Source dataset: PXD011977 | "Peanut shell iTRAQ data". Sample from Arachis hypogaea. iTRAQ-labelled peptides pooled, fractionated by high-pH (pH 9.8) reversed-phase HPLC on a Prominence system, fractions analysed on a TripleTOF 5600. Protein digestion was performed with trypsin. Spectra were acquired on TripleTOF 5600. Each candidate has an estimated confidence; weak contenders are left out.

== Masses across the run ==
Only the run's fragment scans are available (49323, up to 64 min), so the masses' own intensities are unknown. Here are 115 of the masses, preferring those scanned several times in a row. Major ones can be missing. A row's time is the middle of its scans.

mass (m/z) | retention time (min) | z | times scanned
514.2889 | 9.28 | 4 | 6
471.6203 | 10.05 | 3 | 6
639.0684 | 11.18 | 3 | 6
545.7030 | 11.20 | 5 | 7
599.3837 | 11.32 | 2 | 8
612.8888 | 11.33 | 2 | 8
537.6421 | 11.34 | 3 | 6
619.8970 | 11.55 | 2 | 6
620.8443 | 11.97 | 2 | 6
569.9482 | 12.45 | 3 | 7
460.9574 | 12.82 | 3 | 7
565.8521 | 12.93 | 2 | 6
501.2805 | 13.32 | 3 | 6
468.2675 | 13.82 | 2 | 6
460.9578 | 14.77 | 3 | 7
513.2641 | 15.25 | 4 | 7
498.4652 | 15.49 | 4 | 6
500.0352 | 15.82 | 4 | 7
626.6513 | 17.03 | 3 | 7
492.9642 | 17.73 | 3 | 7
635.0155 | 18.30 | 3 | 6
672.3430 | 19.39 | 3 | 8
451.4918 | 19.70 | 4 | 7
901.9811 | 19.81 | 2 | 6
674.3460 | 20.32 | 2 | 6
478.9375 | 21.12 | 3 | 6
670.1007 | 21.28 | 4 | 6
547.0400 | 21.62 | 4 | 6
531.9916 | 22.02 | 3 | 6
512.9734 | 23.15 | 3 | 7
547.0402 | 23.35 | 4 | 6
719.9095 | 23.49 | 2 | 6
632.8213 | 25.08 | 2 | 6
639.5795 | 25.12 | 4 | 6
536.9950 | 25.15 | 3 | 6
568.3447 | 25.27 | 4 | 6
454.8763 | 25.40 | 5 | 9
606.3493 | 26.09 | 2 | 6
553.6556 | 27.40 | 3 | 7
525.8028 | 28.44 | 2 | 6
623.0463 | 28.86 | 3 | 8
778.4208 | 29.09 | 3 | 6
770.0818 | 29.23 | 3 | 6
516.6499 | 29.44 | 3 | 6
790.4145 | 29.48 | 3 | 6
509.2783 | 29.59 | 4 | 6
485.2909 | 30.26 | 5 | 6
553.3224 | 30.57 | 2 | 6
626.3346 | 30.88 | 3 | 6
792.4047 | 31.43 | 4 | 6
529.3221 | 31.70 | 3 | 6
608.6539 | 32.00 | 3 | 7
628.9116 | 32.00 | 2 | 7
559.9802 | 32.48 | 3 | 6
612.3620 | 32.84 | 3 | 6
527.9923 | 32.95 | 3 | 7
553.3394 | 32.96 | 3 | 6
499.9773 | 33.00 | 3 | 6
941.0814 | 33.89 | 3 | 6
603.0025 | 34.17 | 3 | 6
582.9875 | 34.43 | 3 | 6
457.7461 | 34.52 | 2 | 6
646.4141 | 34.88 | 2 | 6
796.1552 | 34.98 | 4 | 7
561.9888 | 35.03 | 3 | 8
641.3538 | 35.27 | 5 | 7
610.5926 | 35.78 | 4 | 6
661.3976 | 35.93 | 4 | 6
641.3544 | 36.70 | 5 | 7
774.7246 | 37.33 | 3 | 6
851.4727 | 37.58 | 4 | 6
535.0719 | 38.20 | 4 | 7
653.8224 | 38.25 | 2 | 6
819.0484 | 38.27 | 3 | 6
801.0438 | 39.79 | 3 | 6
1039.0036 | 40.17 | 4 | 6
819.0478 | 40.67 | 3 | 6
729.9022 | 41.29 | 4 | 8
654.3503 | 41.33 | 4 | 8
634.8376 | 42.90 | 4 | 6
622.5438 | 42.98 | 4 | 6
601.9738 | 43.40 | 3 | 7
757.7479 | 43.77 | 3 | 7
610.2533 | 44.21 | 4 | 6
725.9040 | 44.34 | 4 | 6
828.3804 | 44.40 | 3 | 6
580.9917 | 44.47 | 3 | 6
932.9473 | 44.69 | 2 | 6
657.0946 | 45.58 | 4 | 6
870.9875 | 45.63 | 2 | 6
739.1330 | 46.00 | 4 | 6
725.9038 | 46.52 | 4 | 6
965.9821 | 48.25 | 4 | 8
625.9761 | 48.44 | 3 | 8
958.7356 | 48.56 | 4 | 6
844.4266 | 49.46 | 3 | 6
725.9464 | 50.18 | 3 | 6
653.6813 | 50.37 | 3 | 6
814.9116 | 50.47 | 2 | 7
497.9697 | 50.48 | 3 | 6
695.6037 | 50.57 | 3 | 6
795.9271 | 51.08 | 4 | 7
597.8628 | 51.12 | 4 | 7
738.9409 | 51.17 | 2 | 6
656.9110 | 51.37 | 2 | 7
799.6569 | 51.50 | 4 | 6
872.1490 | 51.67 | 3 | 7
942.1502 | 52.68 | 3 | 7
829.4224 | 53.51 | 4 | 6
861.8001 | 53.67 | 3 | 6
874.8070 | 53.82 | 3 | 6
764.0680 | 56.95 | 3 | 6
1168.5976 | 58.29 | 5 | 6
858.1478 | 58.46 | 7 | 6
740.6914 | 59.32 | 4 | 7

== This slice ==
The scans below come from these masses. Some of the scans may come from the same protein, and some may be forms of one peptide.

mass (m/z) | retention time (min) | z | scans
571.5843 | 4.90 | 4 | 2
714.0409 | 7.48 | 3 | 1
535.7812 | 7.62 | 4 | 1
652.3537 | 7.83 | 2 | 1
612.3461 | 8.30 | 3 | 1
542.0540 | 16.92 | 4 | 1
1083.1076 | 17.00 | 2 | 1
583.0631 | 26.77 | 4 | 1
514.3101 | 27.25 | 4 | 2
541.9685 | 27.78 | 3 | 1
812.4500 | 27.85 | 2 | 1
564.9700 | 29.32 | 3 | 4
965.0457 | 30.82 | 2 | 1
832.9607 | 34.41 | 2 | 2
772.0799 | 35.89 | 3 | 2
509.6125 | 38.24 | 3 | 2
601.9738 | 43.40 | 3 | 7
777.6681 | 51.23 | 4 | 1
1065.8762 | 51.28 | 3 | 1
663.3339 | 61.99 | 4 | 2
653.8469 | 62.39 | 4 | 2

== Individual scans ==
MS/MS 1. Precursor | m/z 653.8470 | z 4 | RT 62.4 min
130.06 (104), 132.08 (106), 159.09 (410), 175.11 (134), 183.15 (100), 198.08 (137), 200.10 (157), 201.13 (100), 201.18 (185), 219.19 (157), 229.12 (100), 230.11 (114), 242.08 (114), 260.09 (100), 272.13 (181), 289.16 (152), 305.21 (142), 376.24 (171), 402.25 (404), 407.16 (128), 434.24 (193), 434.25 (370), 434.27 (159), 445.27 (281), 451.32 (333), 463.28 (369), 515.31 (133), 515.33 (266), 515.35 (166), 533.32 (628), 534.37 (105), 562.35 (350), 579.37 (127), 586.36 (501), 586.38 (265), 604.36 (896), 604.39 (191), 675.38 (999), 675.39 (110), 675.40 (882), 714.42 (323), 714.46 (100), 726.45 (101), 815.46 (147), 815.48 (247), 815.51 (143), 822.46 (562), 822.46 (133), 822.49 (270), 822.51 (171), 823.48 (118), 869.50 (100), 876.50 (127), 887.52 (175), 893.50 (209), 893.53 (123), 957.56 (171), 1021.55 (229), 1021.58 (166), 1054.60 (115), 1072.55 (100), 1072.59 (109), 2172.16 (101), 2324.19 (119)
Putative peptide: (+304.21)-EVAAFAQFGSDLDAATQALLNR
Certainty: very high, 99%
Competing matches: n/a
Protein: ATP synthase subunit alpha (atp1, A0A8F2YUP9)
Peak labels: 289.16 = y2+; 402.25 = y3+; 515.33 = y4+; 586.36 = y5+; 714.42 = y6+; 815.48 = y7+; 957.56 = y9+; 1072.59 = y10+; 434.25 = b1+; 533.32 = b2+; 604.36 = b3+; 675.40 = b4+; 822.46 = b5+; 893.50 = b6+; 1021.55 = b7+; 2324.19 = b20+; 272.13 = y2-NH3+; 869.50 = y8-NH3+; 515.31 = b2-H2O+; 200.10 = internal AQ; 201.13 = internal DL-CO; 229.12 = internal DL; 230.11 = internal TQ; 242.08 = internal GSD-H2O; 260.09 = internal GSD; 407.16 = internal FGSD; 305.21 = tag ion

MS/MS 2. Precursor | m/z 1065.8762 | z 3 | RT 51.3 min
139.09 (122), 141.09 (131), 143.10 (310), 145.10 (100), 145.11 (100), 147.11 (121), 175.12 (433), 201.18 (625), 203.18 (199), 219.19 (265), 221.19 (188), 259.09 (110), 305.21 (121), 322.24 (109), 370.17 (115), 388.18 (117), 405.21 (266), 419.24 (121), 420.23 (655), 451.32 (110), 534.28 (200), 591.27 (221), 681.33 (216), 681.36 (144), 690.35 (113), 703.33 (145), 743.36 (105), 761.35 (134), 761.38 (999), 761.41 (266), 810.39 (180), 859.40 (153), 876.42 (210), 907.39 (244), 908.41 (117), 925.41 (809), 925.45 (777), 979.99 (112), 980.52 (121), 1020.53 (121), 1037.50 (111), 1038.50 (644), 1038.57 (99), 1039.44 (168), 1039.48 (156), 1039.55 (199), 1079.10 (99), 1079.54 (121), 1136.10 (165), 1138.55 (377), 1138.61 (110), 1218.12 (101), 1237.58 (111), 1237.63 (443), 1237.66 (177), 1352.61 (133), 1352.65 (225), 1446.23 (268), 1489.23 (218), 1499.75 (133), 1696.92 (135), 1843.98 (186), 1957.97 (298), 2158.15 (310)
Putative peptide: (+304.21)-DNFEDLPEK(+304.21)FDVVYDAVGETER
Certainty: very high, 99%
Competing matches: n/a
Protein: Enoyl reductase (ER) domain-containing protein (Ahy_A06g029967, A0A445CUR8)
Peak labels: 175.12 = y1+; 405.21 = y3+; 591.27 = y5+; 690.35 = y6+; 761.38 = y7+; 876.42 = y8+; 1039.48 = y9+; 1138.55 = y10+; 1237.58 = y11+; 1352.65 = y12+; 1079.54 = y16++; 1136.10 = y17++; 420.23 = b1+; 534.28 = b2+; 681.36 = b3+; 810.39 = b4+; 925.41 = b5+; 1038.50 = b6+; 1696.92 = b9+; 1843.98 = b10+; 979.99 = b11++; 1218.12 = b15++; 388.18 = y3-NH3+; 743.36 = y7-H2O+; 907.39 = b5-H2O+; 908.41 = b5-NH3+; 1020.53 = b12-H2O++

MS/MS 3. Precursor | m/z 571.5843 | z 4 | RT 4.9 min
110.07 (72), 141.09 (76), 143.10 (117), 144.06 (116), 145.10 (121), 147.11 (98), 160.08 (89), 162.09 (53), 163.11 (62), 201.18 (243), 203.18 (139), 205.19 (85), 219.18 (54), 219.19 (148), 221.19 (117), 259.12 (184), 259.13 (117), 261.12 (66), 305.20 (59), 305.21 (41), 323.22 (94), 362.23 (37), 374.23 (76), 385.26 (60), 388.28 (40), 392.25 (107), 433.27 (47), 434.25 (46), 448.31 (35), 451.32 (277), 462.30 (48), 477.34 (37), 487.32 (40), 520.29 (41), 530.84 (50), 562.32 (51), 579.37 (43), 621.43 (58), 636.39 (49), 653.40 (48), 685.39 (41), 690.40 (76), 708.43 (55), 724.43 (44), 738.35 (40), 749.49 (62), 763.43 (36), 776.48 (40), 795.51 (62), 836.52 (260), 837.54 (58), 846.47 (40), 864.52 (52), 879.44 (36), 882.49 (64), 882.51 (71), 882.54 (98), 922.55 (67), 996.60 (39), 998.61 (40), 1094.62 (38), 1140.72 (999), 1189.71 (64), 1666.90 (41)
Putative peptide: (+304.21)-K(+304.21)SVHEPM(+15.99)QTGLK(+304.21)
Certainty: high, 90%
Competing matches: n/a
Protein: ATP synthase subunit alpha (atp1, A0A8F2YUP9)
Peak labels: 451.32 = y1+; 621.43 = y3+; 1094.62 = y7+; 462.30 = b3++; 530.84 = b4++; 1189.71 = b5+; 305.21 = tag ion

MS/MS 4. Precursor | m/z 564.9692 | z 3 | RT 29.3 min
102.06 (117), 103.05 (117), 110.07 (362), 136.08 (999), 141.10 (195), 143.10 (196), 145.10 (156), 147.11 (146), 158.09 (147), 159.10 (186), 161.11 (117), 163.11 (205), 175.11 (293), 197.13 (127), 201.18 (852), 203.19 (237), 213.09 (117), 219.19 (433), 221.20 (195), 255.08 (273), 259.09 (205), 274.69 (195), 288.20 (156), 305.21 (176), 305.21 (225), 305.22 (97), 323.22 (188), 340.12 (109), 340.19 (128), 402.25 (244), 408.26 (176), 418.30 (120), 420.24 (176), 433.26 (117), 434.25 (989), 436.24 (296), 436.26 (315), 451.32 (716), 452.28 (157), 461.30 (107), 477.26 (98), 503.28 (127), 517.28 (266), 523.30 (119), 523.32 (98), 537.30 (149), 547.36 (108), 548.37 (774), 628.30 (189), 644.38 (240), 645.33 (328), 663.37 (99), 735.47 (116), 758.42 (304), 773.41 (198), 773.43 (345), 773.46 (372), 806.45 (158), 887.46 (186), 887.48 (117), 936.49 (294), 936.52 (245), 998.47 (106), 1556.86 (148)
Putative peptide: (+304.21)-MELQEIQDNIR
Certainty: very high, 99%
Competing matches: n/a
Protein: Uncharacterized protein (Ahy_A03g015895, A0A445E1S0)
Peak labels: 288.20 = y2+; 402.25 = y3+; 517.28 = y4+; 645.33 = y5+; 758.42 = y6+; 887.46 = y7+; 436.26 = b1+; 806.45 = b4+; 158.09 = y1-NH3+; 628.30 = y5-NH3+; 998.47 = y8-NH3+; 408.26 = a1+; 537.30 = a2+; 102.06 = imm E

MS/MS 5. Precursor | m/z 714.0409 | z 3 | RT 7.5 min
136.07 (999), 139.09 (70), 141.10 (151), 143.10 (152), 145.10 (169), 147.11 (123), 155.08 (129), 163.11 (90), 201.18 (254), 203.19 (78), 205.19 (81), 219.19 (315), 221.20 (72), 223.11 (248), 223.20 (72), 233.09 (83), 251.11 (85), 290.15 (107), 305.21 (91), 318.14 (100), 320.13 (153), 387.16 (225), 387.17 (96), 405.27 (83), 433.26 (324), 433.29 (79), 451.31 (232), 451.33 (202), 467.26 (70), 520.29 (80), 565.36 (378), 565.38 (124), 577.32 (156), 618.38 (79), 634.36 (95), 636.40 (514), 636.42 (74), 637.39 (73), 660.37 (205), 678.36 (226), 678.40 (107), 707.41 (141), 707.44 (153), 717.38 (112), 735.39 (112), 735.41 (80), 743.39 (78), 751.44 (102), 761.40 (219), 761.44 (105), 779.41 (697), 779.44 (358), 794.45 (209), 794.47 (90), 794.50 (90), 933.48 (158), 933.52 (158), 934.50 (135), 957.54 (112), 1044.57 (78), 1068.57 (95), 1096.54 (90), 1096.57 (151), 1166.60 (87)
Putative peptide: (+304.21)-QSGTTPGYSYSAANK(+304.21)
Certainty: very high, 99%
Competing matches: n/a
Protein: Cytochrome c domain-containing protein (Ahy_A04g017937, A0A445DCF4)
Peak labels: 451.33 = y1+; 565.36 = y2+; 636.40 = y3+; 707.44 = y4+; 794.47 = y5+; 957.54 = y6+; 1044.57 = y7+; 433.26 = b1+; 520.29 = b2+; 577.32 = b3+; 678.36 = b4+; 779.41 = b5+; 933.48 = b7+; 1096.54 = b8+; 618.38 = y3-H2O+; 660.37 = b4-H2O+; 761.40 = b5-H2O+; 405.27 = a1+; 155.08 = internal PG; 318.14 = internal PGY; 136.07 = imm Y; 305.21 = tag ion

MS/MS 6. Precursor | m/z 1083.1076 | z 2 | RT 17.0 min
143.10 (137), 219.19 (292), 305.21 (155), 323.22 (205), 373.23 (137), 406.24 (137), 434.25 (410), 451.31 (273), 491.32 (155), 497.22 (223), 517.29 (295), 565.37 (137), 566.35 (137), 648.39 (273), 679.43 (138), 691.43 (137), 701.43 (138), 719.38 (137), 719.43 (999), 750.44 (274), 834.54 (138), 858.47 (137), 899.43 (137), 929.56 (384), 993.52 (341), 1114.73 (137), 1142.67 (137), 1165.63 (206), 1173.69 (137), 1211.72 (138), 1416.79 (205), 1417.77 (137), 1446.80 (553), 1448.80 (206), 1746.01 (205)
Putative peptide: (+304.21)-ETLAPLAATQDNANK(+304.21)
Certainty: very high, 99%
Competing matches: n/a
Protein: glucan endo-1,3-beta-D-glucosidase (Ahy_B06g080309, A0A444YHM1)
Peak labels: 451.31 = y1+; 750.44 = y4+; 993.52 = y6+; 1165.63 = y8+; 1446.80 = y11+; 434.25 = b1+; 648.39 = b3+; 719.43 = b4+; 929.56 = b6+; 517.29 = b2-H2O+; 691.43 = a4+; 305.21 = tag ion

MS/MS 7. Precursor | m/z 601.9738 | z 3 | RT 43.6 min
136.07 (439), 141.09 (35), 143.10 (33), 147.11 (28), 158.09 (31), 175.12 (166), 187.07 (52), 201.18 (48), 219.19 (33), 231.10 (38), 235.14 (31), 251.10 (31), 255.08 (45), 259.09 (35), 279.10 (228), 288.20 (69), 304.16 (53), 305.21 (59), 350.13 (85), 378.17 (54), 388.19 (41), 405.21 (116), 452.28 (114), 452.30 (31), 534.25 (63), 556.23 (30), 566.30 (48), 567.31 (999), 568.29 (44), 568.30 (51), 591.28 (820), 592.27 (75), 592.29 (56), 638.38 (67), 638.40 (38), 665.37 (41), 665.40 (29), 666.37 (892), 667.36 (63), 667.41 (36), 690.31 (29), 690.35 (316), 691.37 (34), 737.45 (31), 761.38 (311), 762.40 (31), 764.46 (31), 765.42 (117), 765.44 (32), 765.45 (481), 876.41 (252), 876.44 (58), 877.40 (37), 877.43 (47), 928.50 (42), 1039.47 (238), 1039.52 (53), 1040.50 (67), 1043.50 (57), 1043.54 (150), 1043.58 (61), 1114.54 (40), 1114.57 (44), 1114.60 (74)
Against scan 2, this peptide measures about 1391.71 Da lighter. Recurring here: that scan's y1+, y3+, y5+, y6+, y7+, y8+ and y9+. Shifted by that mass: that scan's b10+ to 452.28 (b1+ here).
Putative peptide: (+304.21)-FDVVYDAVGETER
Certainty: very high, 99%
Competing matches: n/a
Protein: Enoyl reductase (ER) domain-containing protein (Ahy_A06g029967, A0A445CUR8)
Peak labels: 175.12 = y1+; 304.16 = y2+; 405.21 = y3+; 534.25 = y4+; 591.28 = y5+; 690.35 = y6+; 761.38 = y7+; 876.41 = y8+; 1039.47 = y9+; 452.28 = b1+; 567.31 = b2+; 666.37 = b3+; 765.44 = b4+; 928.50 = b5+; 1043.54 = b6+; 1114.57 = b7+; 388.19 = y3-NH3+; 638.38 = a3+; 737.45 = a4+; 187.07 = internal DA; 231.10 = internal ET; 279.10 = internal YD; 350.13 = internal YDA; 378.17 = internal VYD; 136.07 = imm Y; 305.21 = tag ion

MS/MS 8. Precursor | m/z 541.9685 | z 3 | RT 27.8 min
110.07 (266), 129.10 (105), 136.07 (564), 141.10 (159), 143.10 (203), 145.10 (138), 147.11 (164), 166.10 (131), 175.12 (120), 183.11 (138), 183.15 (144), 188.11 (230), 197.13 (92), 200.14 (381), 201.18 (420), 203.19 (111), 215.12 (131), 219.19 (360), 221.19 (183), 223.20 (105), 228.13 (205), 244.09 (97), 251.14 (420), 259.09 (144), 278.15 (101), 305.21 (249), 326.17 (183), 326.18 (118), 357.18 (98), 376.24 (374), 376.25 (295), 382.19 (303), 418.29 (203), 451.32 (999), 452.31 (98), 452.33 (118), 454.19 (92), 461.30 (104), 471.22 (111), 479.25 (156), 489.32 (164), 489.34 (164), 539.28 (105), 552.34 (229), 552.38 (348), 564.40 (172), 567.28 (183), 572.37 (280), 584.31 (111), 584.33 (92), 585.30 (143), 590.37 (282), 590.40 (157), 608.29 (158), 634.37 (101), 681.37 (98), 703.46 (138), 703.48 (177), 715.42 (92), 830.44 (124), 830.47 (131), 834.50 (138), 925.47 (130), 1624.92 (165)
Putative peptide: NLGADLPIDYTK(+304.21)
Certainty: very high, 99%
Competing matches: n/a
Protein: a variant or close relative of Enoyl reductase (ER) domain-containing protein (Ahy_A06g029967, A0A445CUR8)
Peak labels: 451.32 = y1+; 552.38 = y2+; 715.42 = y3+; 830.47 = y4+; 228.13 = b2+; 471.22 = b5+; 584.31 = b6+; 681.37 = b7+; 454.19 = b5-NH3+; 567.28 = b6-NH3+; 200.14 = a2+; 357.18 = internal LGAD; 136.07 = imm Y; 305.21 = tag ion

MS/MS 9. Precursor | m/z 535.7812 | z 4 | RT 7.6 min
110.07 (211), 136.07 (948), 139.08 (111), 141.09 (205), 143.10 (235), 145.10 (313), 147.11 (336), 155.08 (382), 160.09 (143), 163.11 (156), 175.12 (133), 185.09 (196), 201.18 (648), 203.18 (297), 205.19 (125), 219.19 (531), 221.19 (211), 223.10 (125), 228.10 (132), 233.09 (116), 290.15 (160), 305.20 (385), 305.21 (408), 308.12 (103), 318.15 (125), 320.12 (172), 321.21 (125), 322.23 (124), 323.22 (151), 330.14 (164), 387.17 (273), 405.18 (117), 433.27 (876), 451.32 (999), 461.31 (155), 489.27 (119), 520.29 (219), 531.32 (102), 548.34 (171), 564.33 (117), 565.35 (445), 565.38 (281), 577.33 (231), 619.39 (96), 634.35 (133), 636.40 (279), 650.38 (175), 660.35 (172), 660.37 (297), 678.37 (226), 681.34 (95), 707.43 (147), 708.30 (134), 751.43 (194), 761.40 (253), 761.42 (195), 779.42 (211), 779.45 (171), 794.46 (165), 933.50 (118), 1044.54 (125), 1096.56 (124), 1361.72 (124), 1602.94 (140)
Same neutral mass as scan 5, in a different charge state and at about the same time. Recurring here: that scan's b5+, b8+, y1+, y2+, y3+, y4+, y5+ and y7+.
Putative peptide: (+304.21)-QSGTTPGYSYSAANK(+304.21)
Certainty: very high, 99%
Competing matches: n/a
Protein: Cytochrome c domain-containing protein (Ahy_A04g017937, A0A445DCF4)
Peak labels: 451.32 = y1+; 565.35 = y2+; 636.40 = y3+; 707.43 = y4+; 794.46 = y5+; 1044.54 = y7+; 1361.72 = y10+; 433.27 = b1+; 520.29 = b2+; 577.33 = b3+; 678.37 = b4+; 779.42 = b5+; 933.50 = b7+; 1096.56 = b8+; 548.34 = y2-NH3+; 660.37 = b4-H2O+; 761.42 = b5-H2O+; 650.38 = a4+; 751.43 = a5+; 405.18 = internal PGYS; 136.07 = imm Y; 305.21 = tag ion

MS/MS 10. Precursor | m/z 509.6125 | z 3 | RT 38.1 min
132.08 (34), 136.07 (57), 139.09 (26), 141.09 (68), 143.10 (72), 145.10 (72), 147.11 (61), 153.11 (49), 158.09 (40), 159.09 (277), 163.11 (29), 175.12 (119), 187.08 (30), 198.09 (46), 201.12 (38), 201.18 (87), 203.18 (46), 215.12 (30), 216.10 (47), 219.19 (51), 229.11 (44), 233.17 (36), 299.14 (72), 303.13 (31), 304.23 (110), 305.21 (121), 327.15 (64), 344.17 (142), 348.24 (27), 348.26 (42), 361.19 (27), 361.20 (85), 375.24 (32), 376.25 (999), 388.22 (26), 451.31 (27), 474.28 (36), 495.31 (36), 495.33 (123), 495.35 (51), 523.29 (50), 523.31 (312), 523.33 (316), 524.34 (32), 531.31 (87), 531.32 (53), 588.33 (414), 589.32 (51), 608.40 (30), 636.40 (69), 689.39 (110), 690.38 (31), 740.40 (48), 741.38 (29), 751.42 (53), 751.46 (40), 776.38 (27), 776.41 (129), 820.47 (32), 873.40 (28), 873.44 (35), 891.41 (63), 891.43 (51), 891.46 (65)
Putative peptide: (+304.21)-AFLDSTGGLWR
Certainty: very high, 99%
Competing matches: n/a
Protein: NAD(P)H dehydrogenase (quinone) (Ahy_B08g093021, A0A444Y536)
Peak labels: 175.12 = y1+; 361.20 = y2+; 474.28 = y3+; 531.31 = y4+; 588.33 = y5+; 776.41 = y7+; 891.43 = y8+; 376.25 = b1+; 523.31 = b2+; 636.40 = b3+; 751.42 = b4+; 158.09 = y1-NH3+; 344.17 = y2-NH3+; 348.26 = a1+; 495.33 = a2+; 608.40 = a3+; 198.09 = internal TGG-H2O; 216.10 = internal TGG; 159.09 = imm W

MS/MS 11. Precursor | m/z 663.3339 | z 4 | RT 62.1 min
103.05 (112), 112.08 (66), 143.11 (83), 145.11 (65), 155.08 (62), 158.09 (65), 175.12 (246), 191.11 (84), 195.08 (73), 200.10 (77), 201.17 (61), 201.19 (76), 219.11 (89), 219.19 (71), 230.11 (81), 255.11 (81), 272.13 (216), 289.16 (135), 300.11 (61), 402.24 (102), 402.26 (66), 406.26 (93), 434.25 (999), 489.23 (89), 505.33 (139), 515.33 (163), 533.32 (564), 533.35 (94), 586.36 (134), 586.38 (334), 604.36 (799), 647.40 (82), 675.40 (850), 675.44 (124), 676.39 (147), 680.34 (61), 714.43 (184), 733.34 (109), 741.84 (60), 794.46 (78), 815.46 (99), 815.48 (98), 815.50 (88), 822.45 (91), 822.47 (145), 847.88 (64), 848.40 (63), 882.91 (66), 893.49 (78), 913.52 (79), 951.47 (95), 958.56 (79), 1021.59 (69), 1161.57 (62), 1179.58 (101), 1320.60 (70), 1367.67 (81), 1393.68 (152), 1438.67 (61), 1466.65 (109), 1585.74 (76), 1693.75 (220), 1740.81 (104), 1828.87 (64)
Compared with scan 1, the neutral mass is about 37.95 Da heavier. Shared peaks include that scan's b5+, b6+, y2+, y3+, y4+, y5+, y6+ and y7+.
Putative peptide: (+304.21)-EVAAFAQFGSDLDAATQALLNR, carrying a calcium ion in place of two protons (+37.947 Da) at an undetermined site
Certainty: high, 90%
Competing matches: n/a
Protein: ATP synthase subunit alpha (atp1, A0A8F2YUP9)
Peak labels: 175.12 = y1+; 289.16 = y2+; 402.24 = y3+; 515.33 = y4+; 586.36 = y5+; 714.43 = y6+; 815.48 = y7+; 741.84 = y14++; 1828.87 = y17+; 434.25 = b1+; 533.32 = b2+; 604.36 = b3+; 675.40 = b4+; 822.47 = b5+; 893.49 = b6+; 1693.75 = b13+; 158.09 = y1-NH3+; 272.13 = y2-NH3+; 1320.60 = y12-H2O+; 733.34 = y14-NH3++; 1740.81 = y16-NH3+; 406.26 = a1+; 505.33 = a2+; 647.40 = a4+; 200.10 = internal AQ; 219.11 = internal AF; 230.11 = internal TQ

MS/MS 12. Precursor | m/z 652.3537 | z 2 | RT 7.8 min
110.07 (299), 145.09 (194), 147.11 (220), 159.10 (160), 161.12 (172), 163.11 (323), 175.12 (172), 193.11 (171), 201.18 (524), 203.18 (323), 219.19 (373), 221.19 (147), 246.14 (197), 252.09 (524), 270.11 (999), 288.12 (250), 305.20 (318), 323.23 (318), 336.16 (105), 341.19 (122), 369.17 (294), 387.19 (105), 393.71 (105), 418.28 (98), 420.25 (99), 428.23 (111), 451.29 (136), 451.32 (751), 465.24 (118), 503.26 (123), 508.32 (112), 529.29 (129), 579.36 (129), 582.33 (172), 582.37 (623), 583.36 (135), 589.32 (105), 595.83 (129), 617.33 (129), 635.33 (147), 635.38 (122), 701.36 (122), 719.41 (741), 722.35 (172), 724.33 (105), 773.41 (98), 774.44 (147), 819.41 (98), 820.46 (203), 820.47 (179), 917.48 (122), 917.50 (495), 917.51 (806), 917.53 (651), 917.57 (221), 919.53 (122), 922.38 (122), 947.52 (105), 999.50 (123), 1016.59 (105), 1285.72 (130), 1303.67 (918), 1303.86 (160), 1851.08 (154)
Putative peptide: (+42.01)-ASSVPTHMK(+304.21)
Certainty: very high, 99%
Competing matches: n/a
Protein: a variant or close relative of Enoyl reductase (ER) domain-containing protein (Ahy_A06g029967, A0A445CUR8)
Peak labels: 451.32 = y1+; 582.37 = y2+; 719.41 = y3+; 820.47 = y4+; 917.51 = y5+; 1016.59 = y6+; 595.83 = y8++; 288.12 = b3+; 387.19 = b4+; 722.35 = b7+; 270.11 = b3-H2O+; 369.17 = b4-H2O+

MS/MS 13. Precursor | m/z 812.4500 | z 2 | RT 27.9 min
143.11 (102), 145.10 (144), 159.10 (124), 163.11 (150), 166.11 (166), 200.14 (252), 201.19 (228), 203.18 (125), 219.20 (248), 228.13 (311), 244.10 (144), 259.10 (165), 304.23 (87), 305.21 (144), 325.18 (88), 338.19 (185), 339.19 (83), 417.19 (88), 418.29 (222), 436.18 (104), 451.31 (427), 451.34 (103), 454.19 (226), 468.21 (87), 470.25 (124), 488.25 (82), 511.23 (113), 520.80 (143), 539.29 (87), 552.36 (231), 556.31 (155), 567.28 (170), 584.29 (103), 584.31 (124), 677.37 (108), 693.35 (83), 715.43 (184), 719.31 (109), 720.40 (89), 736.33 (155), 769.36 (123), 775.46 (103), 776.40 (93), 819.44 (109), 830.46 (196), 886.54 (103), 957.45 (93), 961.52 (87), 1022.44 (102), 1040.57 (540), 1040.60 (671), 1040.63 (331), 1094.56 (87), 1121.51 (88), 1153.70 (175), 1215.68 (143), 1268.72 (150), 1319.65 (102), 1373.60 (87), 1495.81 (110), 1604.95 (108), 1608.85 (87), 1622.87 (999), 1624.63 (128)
Same neutral mass as scan 8, at another charge and at about the same time. The peaks in common include that scan's b2+, b6+, y1+, y3+ and y4+.
Putative peptide: NLGADLPIDYTK(+304.21)
Certainty: very high, 99%
Competing matches: n/a
Protein: a variant or close relative of Enoyl reductase (ER) domain-containing protein (Ahy_A06g029967, A0A445CUR8)
Peak labels: 451.31 = y1+; 552.36 = y2+; 715.43 = y3+; 830.46 = y4+; 1040.60 = y6+; 520.80 = y6++; 1153.70 = y7+; 1268.72 = y8+; 228.13 = b2+; 584.31 = b6+; 454.19 = b5-NH3+; 567.28 = b6-NH3+; 200.14 = a2+; 556.31 = a6+; 244.10 = internal GAD

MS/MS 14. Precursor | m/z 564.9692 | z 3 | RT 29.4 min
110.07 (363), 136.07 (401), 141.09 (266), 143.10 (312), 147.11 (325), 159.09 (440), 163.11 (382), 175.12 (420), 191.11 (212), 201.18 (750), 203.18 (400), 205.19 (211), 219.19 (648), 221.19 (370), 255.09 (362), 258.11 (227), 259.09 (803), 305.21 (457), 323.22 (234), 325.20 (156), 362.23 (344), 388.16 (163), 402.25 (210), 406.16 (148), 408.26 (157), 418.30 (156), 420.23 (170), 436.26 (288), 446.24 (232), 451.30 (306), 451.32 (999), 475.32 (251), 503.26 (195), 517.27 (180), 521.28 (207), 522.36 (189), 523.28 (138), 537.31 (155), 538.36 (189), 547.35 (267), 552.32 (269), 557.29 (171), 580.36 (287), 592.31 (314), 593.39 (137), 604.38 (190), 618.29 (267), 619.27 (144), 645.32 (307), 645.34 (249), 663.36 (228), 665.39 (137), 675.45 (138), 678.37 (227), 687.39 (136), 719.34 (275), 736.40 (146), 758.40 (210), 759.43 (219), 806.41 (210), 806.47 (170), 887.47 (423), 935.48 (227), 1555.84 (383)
Same precursor as scan 4 and at about the same time. Recurring here: that scan's b1+, y3+, y4+, y5+, y6+ and y7+.
Putative peptide: (+304.21)-MELQEIQDNIR
Certainty: very high, 99%
Competing matches: n/a
Protein: Uncharacterized protein (Ahy_A03g015895, A0A445E1S0)
Peak labels: 175.12 = y1+; 402.25 = y3+; 517.27 = y4+; 645.32 = y5+; 758.40 = y6+; 887.47 = y7+; 436.26 = b1+; 678.37 = b3+; 806.41 = b4+; 935.48 = b5+; 408.26 = a1+; 537.31 = a2+; 305.21 = tag ion

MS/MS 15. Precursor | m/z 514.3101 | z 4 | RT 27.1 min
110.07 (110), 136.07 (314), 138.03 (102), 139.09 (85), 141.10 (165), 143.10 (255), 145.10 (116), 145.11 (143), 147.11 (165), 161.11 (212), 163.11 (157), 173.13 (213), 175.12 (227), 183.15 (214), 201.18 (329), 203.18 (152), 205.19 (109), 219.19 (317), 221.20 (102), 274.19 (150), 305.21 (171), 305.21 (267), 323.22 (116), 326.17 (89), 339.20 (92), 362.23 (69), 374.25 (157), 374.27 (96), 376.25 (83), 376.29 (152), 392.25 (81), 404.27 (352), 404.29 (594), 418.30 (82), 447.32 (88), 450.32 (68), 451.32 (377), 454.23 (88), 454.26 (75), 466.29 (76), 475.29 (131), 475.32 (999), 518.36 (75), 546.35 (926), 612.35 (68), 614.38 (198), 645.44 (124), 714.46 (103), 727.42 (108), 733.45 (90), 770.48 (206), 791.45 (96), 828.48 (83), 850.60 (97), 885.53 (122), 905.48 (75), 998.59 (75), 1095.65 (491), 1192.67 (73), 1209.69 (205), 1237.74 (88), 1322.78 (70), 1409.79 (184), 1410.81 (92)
Putative peptide: (+304.21)-VAAVSLNPIDYK(+304.21)R
Certainty: very high, 99%
Competing matches: n/a
Protein: Enoyl reductase (ER) domain-containing protein (Ahy_A06g029967, A0A445CUR8)
Peak labels: 175.12 = y1+; 770.48 = y3+; 998.59 = y5+; 1095.65 = y6+; 1209.69 = y7+; 1322.78 = y8+; 1409.79 = y9+; 404.29 = b1+; 475.32 = b2+; 546.35 = b3+; 1192.67 = y7-NH3+; 376.29 = a1+; 447.32 = a2+; 518.36 = a3+; 326.17 = internal PID; 136.07 = imm Y

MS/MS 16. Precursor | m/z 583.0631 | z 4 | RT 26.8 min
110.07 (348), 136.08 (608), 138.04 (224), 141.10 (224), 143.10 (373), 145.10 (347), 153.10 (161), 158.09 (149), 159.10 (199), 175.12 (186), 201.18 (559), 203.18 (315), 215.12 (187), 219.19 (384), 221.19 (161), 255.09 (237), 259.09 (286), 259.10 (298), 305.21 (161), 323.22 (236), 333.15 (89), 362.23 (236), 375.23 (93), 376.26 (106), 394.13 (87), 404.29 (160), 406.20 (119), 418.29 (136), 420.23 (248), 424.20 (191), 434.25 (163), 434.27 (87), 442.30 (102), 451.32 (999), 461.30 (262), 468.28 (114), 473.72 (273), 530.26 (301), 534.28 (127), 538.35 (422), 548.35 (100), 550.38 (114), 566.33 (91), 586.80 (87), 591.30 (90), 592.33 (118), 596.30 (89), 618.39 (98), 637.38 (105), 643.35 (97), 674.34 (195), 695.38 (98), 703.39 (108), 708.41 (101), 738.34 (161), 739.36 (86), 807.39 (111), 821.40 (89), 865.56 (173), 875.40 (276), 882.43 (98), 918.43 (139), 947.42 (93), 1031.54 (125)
Putative peptide: (+304.21)-DNGM(+15.99)HALIIYDDLSK(+304.21)
Certainty: very high, 99%
Competing matches: n/a
Protein: ATP synthase subunit alpha (atp1, A0A8F2YUP9)
Peak labels: 451.32 = y1+; 538.35 = y2+; 534.28 = b2+; 591.30 = b3+; 738.34 = b4+; 875.40 = b5+; 473.72 = b6++; 530.26 = b7++; 586.80 = b8++; 643.35 = b9++; 674.34 = b4-CH4SO+; 110.07 = imm H; 136.08 = imm Y

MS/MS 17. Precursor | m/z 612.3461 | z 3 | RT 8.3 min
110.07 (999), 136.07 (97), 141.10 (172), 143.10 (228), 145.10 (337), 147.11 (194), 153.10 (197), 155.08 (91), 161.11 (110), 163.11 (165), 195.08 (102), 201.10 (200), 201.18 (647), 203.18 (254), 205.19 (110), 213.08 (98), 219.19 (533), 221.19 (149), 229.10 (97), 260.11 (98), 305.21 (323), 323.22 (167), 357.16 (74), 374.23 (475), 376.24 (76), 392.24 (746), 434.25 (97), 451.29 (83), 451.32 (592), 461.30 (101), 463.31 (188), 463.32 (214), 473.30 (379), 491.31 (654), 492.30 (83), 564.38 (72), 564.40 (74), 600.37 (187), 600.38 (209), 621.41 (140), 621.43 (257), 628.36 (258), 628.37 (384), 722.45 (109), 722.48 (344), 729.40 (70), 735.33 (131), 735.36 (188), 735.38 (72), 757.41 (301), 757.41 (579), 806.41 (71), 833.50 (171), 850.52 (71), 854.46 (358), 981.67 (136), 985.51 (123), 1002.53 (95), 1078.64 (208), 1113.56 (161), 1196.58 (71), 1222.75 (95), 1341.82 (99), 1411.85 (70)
Putative peptide: (+304.21)-SVHEPMQTGLK(+304.21)
Certainty: very high, 99%
Competing matches: n/a
Protein: ATP synthase subunit alpha (atp1, A0A8F2YUP9)
Peak labels: 451.32 = y1+; 564.40 = y2+; 621.43 = y3+; 722.48 = y4+; 850.52 = y5+; 1078.64 = y7+; 392.24 = b1+; 491.31 = b2+; 628.37 = b3+; 757.41 = b4+; 854.46 = b5+; 985.51 = b6+; 1113.56 = b7+; 833.50 = y5-NH3+; 473.30 = b2-H2O+; 1196.58 = b8-H2O+; 463.32 = a2+; 600.38 = a3+; 260.11 = internal MQ; 357.16 = internal PMQ; 110.07 = imm H

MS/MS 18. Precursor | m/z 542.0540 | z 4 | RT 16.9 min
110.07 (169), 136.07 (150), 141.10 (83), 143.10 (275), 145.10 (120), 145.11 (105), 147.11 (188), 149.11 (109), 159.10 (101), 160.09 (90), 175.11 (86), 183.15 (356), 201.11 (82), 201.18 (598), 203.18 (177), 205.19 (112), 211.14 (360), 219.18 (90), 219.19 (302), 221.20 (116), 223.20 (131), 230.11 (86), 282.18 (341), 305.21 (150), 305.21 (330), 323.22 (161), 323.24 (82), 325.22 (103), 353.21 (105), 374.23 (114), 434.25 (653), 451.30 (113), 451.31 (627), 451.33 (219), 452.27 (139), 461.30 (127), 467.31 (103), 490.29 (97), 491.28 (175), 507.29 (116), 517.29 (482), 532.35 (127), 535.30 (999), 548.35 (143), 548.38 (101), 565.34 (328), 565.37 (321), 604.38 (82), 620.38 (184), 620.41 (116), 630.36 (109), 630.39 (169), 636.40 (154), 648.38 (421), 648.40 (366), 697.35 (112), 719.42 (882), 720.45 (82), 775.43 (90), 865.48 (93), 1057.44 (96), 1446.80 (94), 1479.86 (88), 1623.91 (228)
The same neutral mass as scan 6, at another charge and at about the same time. The peaks in common include scan 6's b1+, b3+, b4+, y1+ and y11+.
Putative peptide: (+304.21)-ETLAPLAATQDNANK(+304.21)
Certainty: very high, 99%
Competing matches: n/a
Protein: glucan endo-1,3-beta-D-glucosidase (Ahy_B06g080309, A0A444YHM1)
Peak labels: 451.31 = y1+; 565.37 = y2+; 636.40 = y3+; 865.48 = y5+; 1446.80 = y11+; 434.25 = b1+; 535.30 = b2+; 648.40 = b3+; 719.42 = b4+; 517.29 = b2-H2O+; 630.39 = b3-H2O+; 620.38 = a3+

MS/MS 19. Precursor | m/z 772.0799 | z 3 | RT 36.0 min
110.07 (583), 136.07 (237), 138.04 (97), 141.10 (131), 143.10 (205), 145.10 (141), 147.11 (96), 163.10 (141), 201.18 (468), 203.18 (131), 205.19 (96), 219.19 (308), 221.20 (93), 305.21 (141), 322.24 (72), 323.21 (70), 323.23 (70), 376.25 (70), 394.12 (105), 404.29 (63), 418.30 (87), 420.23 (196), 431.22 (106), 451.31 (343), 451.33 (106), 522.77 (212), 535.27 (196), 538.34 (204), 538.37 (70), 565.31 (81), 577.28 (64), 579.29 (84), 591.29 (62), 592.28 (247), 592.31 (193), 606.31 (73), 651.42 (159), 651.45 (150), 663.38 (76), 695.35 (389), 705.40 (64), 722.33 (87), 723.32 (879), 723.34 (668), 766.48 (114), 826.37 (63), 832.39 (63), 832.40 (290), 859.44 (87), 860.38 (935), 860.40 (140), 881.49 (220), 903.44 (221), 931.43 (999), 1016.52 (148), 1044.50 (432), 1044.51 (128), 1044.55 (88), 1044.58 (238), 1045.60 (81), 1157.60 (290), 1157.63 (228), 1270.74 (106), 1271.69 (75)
Against scan 16, the neutral mass is about 15.01 Da lighter. The peaks in common include that scan's y1+ and y2+. Moved by the same mass: that scan's b4+ to 723.32, b5+ to 860.38.
Putative peptide: (+304.21)-DN(+0.98)GMHALIIYDDLSK(+304.21)
Certainty: very high, 99%
Competing matches: n/a
Protein: ATP synthase subunit alpha (atp1, A0A8F2YUP9)
Peak labels: 451.31 = y1+; 538.34 = y2+; 651.42 = y3+; 766.48 = y4+; 881.49 = y5+; 1044.55 = y6+; 522.77 = y6++; 1157.63 = y7+; 1270.74 = y8+; 420.23 = b1+; 535.27 = b2+; 592.28 = b3+; 723.32 = b4+; 860.38 = b5+; 931.43 = b6+; 1044.51 = b7+; 1157.60 = b8+; 579.29 = b8++; 832.40 = b12++; 832.39 = a5+; 394.12 = internal YDD; 110.07 = imm H; 136.07 = imm Y; 305.21 = tag ion

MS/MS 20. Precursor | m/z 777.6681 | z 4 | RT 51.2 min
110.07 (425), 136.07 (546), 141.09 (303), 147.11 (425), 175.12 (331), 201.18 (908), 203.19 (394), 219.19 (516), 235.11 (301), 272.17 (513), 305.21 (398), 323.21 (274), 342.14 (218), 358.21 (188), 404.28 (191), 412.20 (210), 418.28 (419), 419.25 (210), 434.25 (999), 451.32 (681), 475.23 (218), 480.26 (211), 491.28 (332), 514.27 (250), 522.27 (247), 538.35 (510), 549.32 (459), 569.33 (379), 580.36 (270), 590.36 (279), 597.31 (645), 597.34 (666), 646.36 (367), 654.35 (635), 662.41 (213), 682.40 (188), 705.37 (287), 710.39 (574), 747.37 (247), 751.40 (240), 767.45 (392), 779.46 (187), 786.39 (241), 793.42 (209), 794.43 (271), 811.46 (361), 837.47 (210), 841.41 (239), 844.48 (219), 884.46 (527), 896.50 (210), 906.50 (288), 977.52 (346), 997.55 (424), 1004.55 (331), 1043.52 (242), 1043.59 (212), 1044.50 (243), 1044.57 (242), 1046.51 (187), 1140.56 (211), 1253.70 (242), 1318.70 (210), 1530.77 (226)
Putative peptide: (+304.21)-EYLTPMGPTPLHVNPIFEIGPVEPR
Certainty: high, 90%
Competing matches: n/a
Protein: Formamidase (Ahy_A01g003421, A0A445ETA8)
Peak labels: 175.12 = y1+; 272.17 = y2+; 597.34 = y5+; 654.35 = y6+; 767.45 = y7+; 896.50 = y8+; 1253.70 = y11+; 434.25 = b1+; 597.31 = b2+; 710.39 = b3+; 811.46 = b4+; 997.55 = y18-H2O++; 793.42 = b4-H2O+; 569.33 = a2+; 682.40 = a3+; 358.21 = internal PIF; 110.07 = imm H; 136.07 = imm Y; 305.21 = tag ion

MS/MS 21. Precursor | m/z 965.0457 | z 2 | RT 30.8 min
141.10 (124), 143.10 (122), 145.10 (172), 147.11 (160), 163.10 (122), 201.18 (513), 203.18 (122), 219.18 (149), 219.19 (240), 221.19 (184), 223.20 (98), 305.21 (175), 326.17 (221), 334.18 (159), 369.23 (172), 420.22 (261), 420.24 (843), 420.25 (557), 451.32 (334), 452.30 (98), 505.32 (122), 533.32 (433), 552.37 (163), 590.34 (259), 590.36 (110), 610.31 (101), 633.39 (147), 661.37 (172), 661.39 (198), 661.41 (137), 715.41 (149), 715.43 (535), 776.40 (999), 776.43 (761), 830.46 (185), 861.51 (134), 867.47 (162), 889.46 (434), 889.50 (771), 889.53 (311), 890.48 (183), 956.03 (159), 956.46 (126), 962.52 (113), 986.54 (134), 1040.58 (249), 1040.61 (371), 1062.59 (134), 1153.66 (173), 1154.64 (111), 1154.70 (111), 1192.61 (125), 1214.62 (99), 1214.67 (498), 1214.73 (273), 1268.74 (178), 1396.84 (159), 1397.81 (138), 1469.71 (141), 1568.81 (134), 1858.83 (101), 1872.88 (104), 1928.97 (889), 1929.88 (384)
Putative peptide: (+304.21)-DLGADLPIDYTK(+304.21)
Certainty: very high, 99%
Competing matches: n/a
Protein: Enoyl reductase (ER) domain-containing protein (Ahy_A06g029967, A0A445CUR8)
Peak labels: 451.32 = y1+; 552.37 = y2+; 715.43 = y3+; 830.46 = y4+; 1040.58 = y6+; 1153.66 = y7+; 420.24 = b1+; 533.32 = b2+; 590.34 = b3+; 661.39 = b4+; 776.40 = b5+; 889.50 = b6+; 986.54 = b7+; 1214.67 = b9+; 661.37 = y9-H2O++; 505.32 = a2+; 956.03 = p-H2O++; 326.17 = internal DLP

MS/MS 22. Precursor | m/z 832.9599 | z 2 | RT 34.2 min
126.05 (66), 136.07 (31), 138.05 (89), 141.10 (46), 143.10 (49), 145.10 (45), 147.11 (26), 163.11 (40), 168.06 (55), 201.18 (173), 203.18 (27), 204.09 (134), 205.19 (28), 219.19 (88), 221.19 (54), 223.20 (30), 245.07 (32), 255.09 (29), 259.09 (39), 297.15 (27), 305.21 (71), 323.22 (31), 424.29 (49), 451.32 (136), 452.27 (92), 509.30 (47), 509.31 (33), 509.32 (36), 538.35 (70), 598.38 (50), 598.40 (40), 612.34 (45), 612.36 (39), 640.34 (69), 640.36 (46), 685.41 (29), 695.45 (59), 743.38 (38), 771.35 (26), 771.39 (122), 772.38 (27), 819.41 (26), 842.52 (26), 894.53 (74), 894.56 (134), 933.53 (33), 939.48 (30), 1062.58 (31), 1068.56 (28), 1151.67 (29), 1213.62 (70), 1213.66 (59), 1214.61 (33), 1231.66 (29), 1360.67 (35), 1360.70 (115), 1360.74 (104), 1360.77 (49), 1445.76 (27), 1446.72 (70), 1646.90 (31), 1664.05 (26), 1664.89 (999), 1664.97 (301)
Putative peptide: (+304.21)-FGMMPAQFK(+304.21)
Certainty: very high, 98%
Competing matches: n/a
Protein: NAD(P)H dehydrogenase (quinone) (Ahy_B08g093021, A0A444Y536)
Peak labels: 451.32 = y1+; 598.38 = y2+; 894.53 = y5+; 1213.62 = y8+; 452.27 = b1+; 509.31 = b2+; 640.34 = b3+; 771.39 = b4+; 939.48 = b6+; 1214.61 = b8+; 424.29 = a1+; 612.34 = a3+; 305.21 = tag ion

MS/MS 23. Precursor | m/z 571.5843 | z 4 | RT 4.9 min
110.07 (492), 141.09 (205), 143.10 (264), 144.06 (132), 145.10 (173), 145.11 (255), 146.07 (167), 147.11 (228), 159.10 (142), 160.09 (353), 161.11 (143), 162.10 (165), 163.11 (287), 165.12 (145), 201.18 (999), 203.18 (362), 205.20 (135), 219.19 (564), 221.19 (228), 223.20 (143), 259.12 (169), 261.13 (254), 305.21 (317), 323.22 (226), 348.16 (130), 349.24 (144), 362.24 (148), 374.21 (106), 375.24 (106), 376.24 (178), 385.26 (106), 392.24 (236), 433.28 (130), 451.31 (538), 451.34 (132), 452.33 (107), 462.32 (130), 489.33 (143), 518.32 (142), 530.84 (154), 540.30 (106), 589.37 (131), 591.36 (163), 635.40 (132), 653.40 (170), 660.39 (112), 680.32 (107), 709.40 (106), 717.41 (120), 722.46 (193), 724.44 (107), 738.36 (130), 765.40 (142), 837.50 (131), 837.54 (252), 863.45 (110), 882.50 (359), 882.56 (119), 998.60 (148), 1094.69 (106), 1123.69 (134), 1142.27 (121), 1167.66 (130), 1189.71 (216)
The same precursor as scan 3 and at about the same time. The peaks in common include that scan's b4++, b5+ and y1+.
Putative peptide: (+304.21)-K(+304.21)SVHEPM(+15.99)QTGLK(+304.21)
Certainty: very high, 99%
Competing matches: n/a
Protein: ATP synthase subunit alpha (atp1, A0A8F2YUP9)
Peak labels: 451.31 = y1+; 722.46 = y4+; 462.32 = b3++; 530.84 = b4++; 1189.71 = b5+; 717.41 = b7++; 765.40 = y11-NH3++; 110.07 = imm H

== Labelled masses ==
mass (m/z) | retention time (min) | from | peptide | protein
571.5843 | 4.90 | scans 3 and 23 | (+304.21)-K(+304.21)SVHEPM(+15.99)QTGLK(+304.21) | atp1
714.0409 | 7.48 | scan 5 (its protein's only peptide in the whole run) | (+304.21)-QSGTTPGYSYSAANK(+304.21) | Cytochrome c domain-containing protein (A0A445DCF4) (rests on one peptide)
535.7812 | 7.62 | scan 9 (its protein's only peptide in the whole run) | (+304.21)-QSGTTPGYSYSAANK(+304.21) | Cytochrome c domain-containing protein (A0A445DCF4) (rests on one peptide)
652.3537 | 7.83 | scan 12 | (+42.01)-ASSVPTHMK(+304.21) | a variant or close relative of Enoyl reductase (ER) domain-containing protein (A0A445CUR8)
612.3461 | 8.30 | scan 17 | (+304.21)-SVHEPMQTGLK(+304.21) | atp1
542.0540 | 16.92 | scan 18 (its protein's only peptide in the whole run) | (+304.21)-ETLAPLAATQDNANK(+304.21) | glucan endo-1,3-beta-D-glucosidase (A0A444YHM1) (rests on one peptide)
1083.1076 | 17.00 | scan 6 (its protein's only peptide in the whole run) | (+304.21)-ETLAPLAATQDNANK(+304.21) | glucan endo-1,3-beta-D-glucosidase (A0A444YHM1) (rests on one peptide)
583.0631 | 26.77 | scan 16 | (+304.21)-DNGM(+15.99)HALIIYDDLSK(+304.21) | atp1
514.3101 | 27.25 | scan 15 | (+304.21)-VAAVSLNPIDYK(+304.21)R | Enoyl reductase (ER) domain-containing protein (A0A445CUR8)
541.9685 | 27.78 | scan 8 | NLGADLPIDYTK(+304.21) | a variant or close relative of Enoyl reductase (ER) domain-containing protein (A0A445CUR8)
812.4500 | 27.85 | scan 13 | NLGADLPIDYTK(+304.21) | a variant or close relative of Enoyl reductase (ER) domain-containing protein (A0A445CUR8)
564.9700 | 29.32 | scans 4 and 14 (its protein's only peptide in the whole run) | (+304.21)-MELQEIQDNIR | Uncharacterized protein (A0A445E1S0) (rests on one peptide)
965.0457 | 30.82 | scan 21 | (+304.21)-DLGADLPIDYTK(+304.21) | Enoyl reductase (ER) domain-containing protein (A0A445CUR8)
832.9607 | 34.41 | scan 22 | (+304.21)-FGMMPAQFK(+304.21) | NAD(P)H dehydrogenase (quinone) (A0A444Y536)
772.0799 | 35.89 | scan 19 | (+304.21)-DN(+0.98)GMHALIIYDDLSK(+304.21) | atp1
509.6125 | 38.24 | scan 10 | (+304.21)-AFLDSTGGLWR | NAD(P)H dehydrogenase (quinone) (A0A444Y536)
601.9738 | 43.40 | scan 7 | (+304.21)-FDVVYDAVGETER | Enoyl reductase (ER) domain-containing protein (A0A445CUR8)
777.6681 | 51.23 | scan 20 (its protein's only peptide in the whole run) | (+304.21)-EYLTPMGPTPLHVNPIFEIGPVEPR | Formamidase (A0A445ETA8) (rests on one peptide)
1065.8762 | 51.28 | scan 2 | (+304.21)-DNFEDLPEK(+304.21)FDVVYDAVGETER | Enoyl reductase (ER) domain-containing protein (A0A445CUR8)
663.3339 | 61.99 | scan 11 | (+304.21)-EVAAFAQFGSDLDAATQALLNR + a calcium ion in place of two protons (+37.947 Da) (site open) | atp1
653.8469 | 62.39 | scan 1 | (+304.21)-EVAAFAQFGSDLDAATQALLNR | atp1

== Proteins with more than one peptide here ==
- Scans 1, 3, 11, 16, 17, 19 and 23: 4 peptides of ATP synthase subunit alpha (atp1, A0A8F2YUP9). These scans cover residues 142-153, 262-276 and 402-423 of its 507 residues.
- Scans 2, 7, 8, 12, 13, 15 and 21: 6 peptides of Enoyl reductase (ER) domain-containing protein (Ahy_A06g029967, A0A445CUR8) or of its close relatives.
- Scans 10 and 22: 2 peptides of NAD(P)H dehydrogenase (quinone) (Ahy_B08g093021, A0A444Y536). These scans cover residues 83-102 of its 206 residues.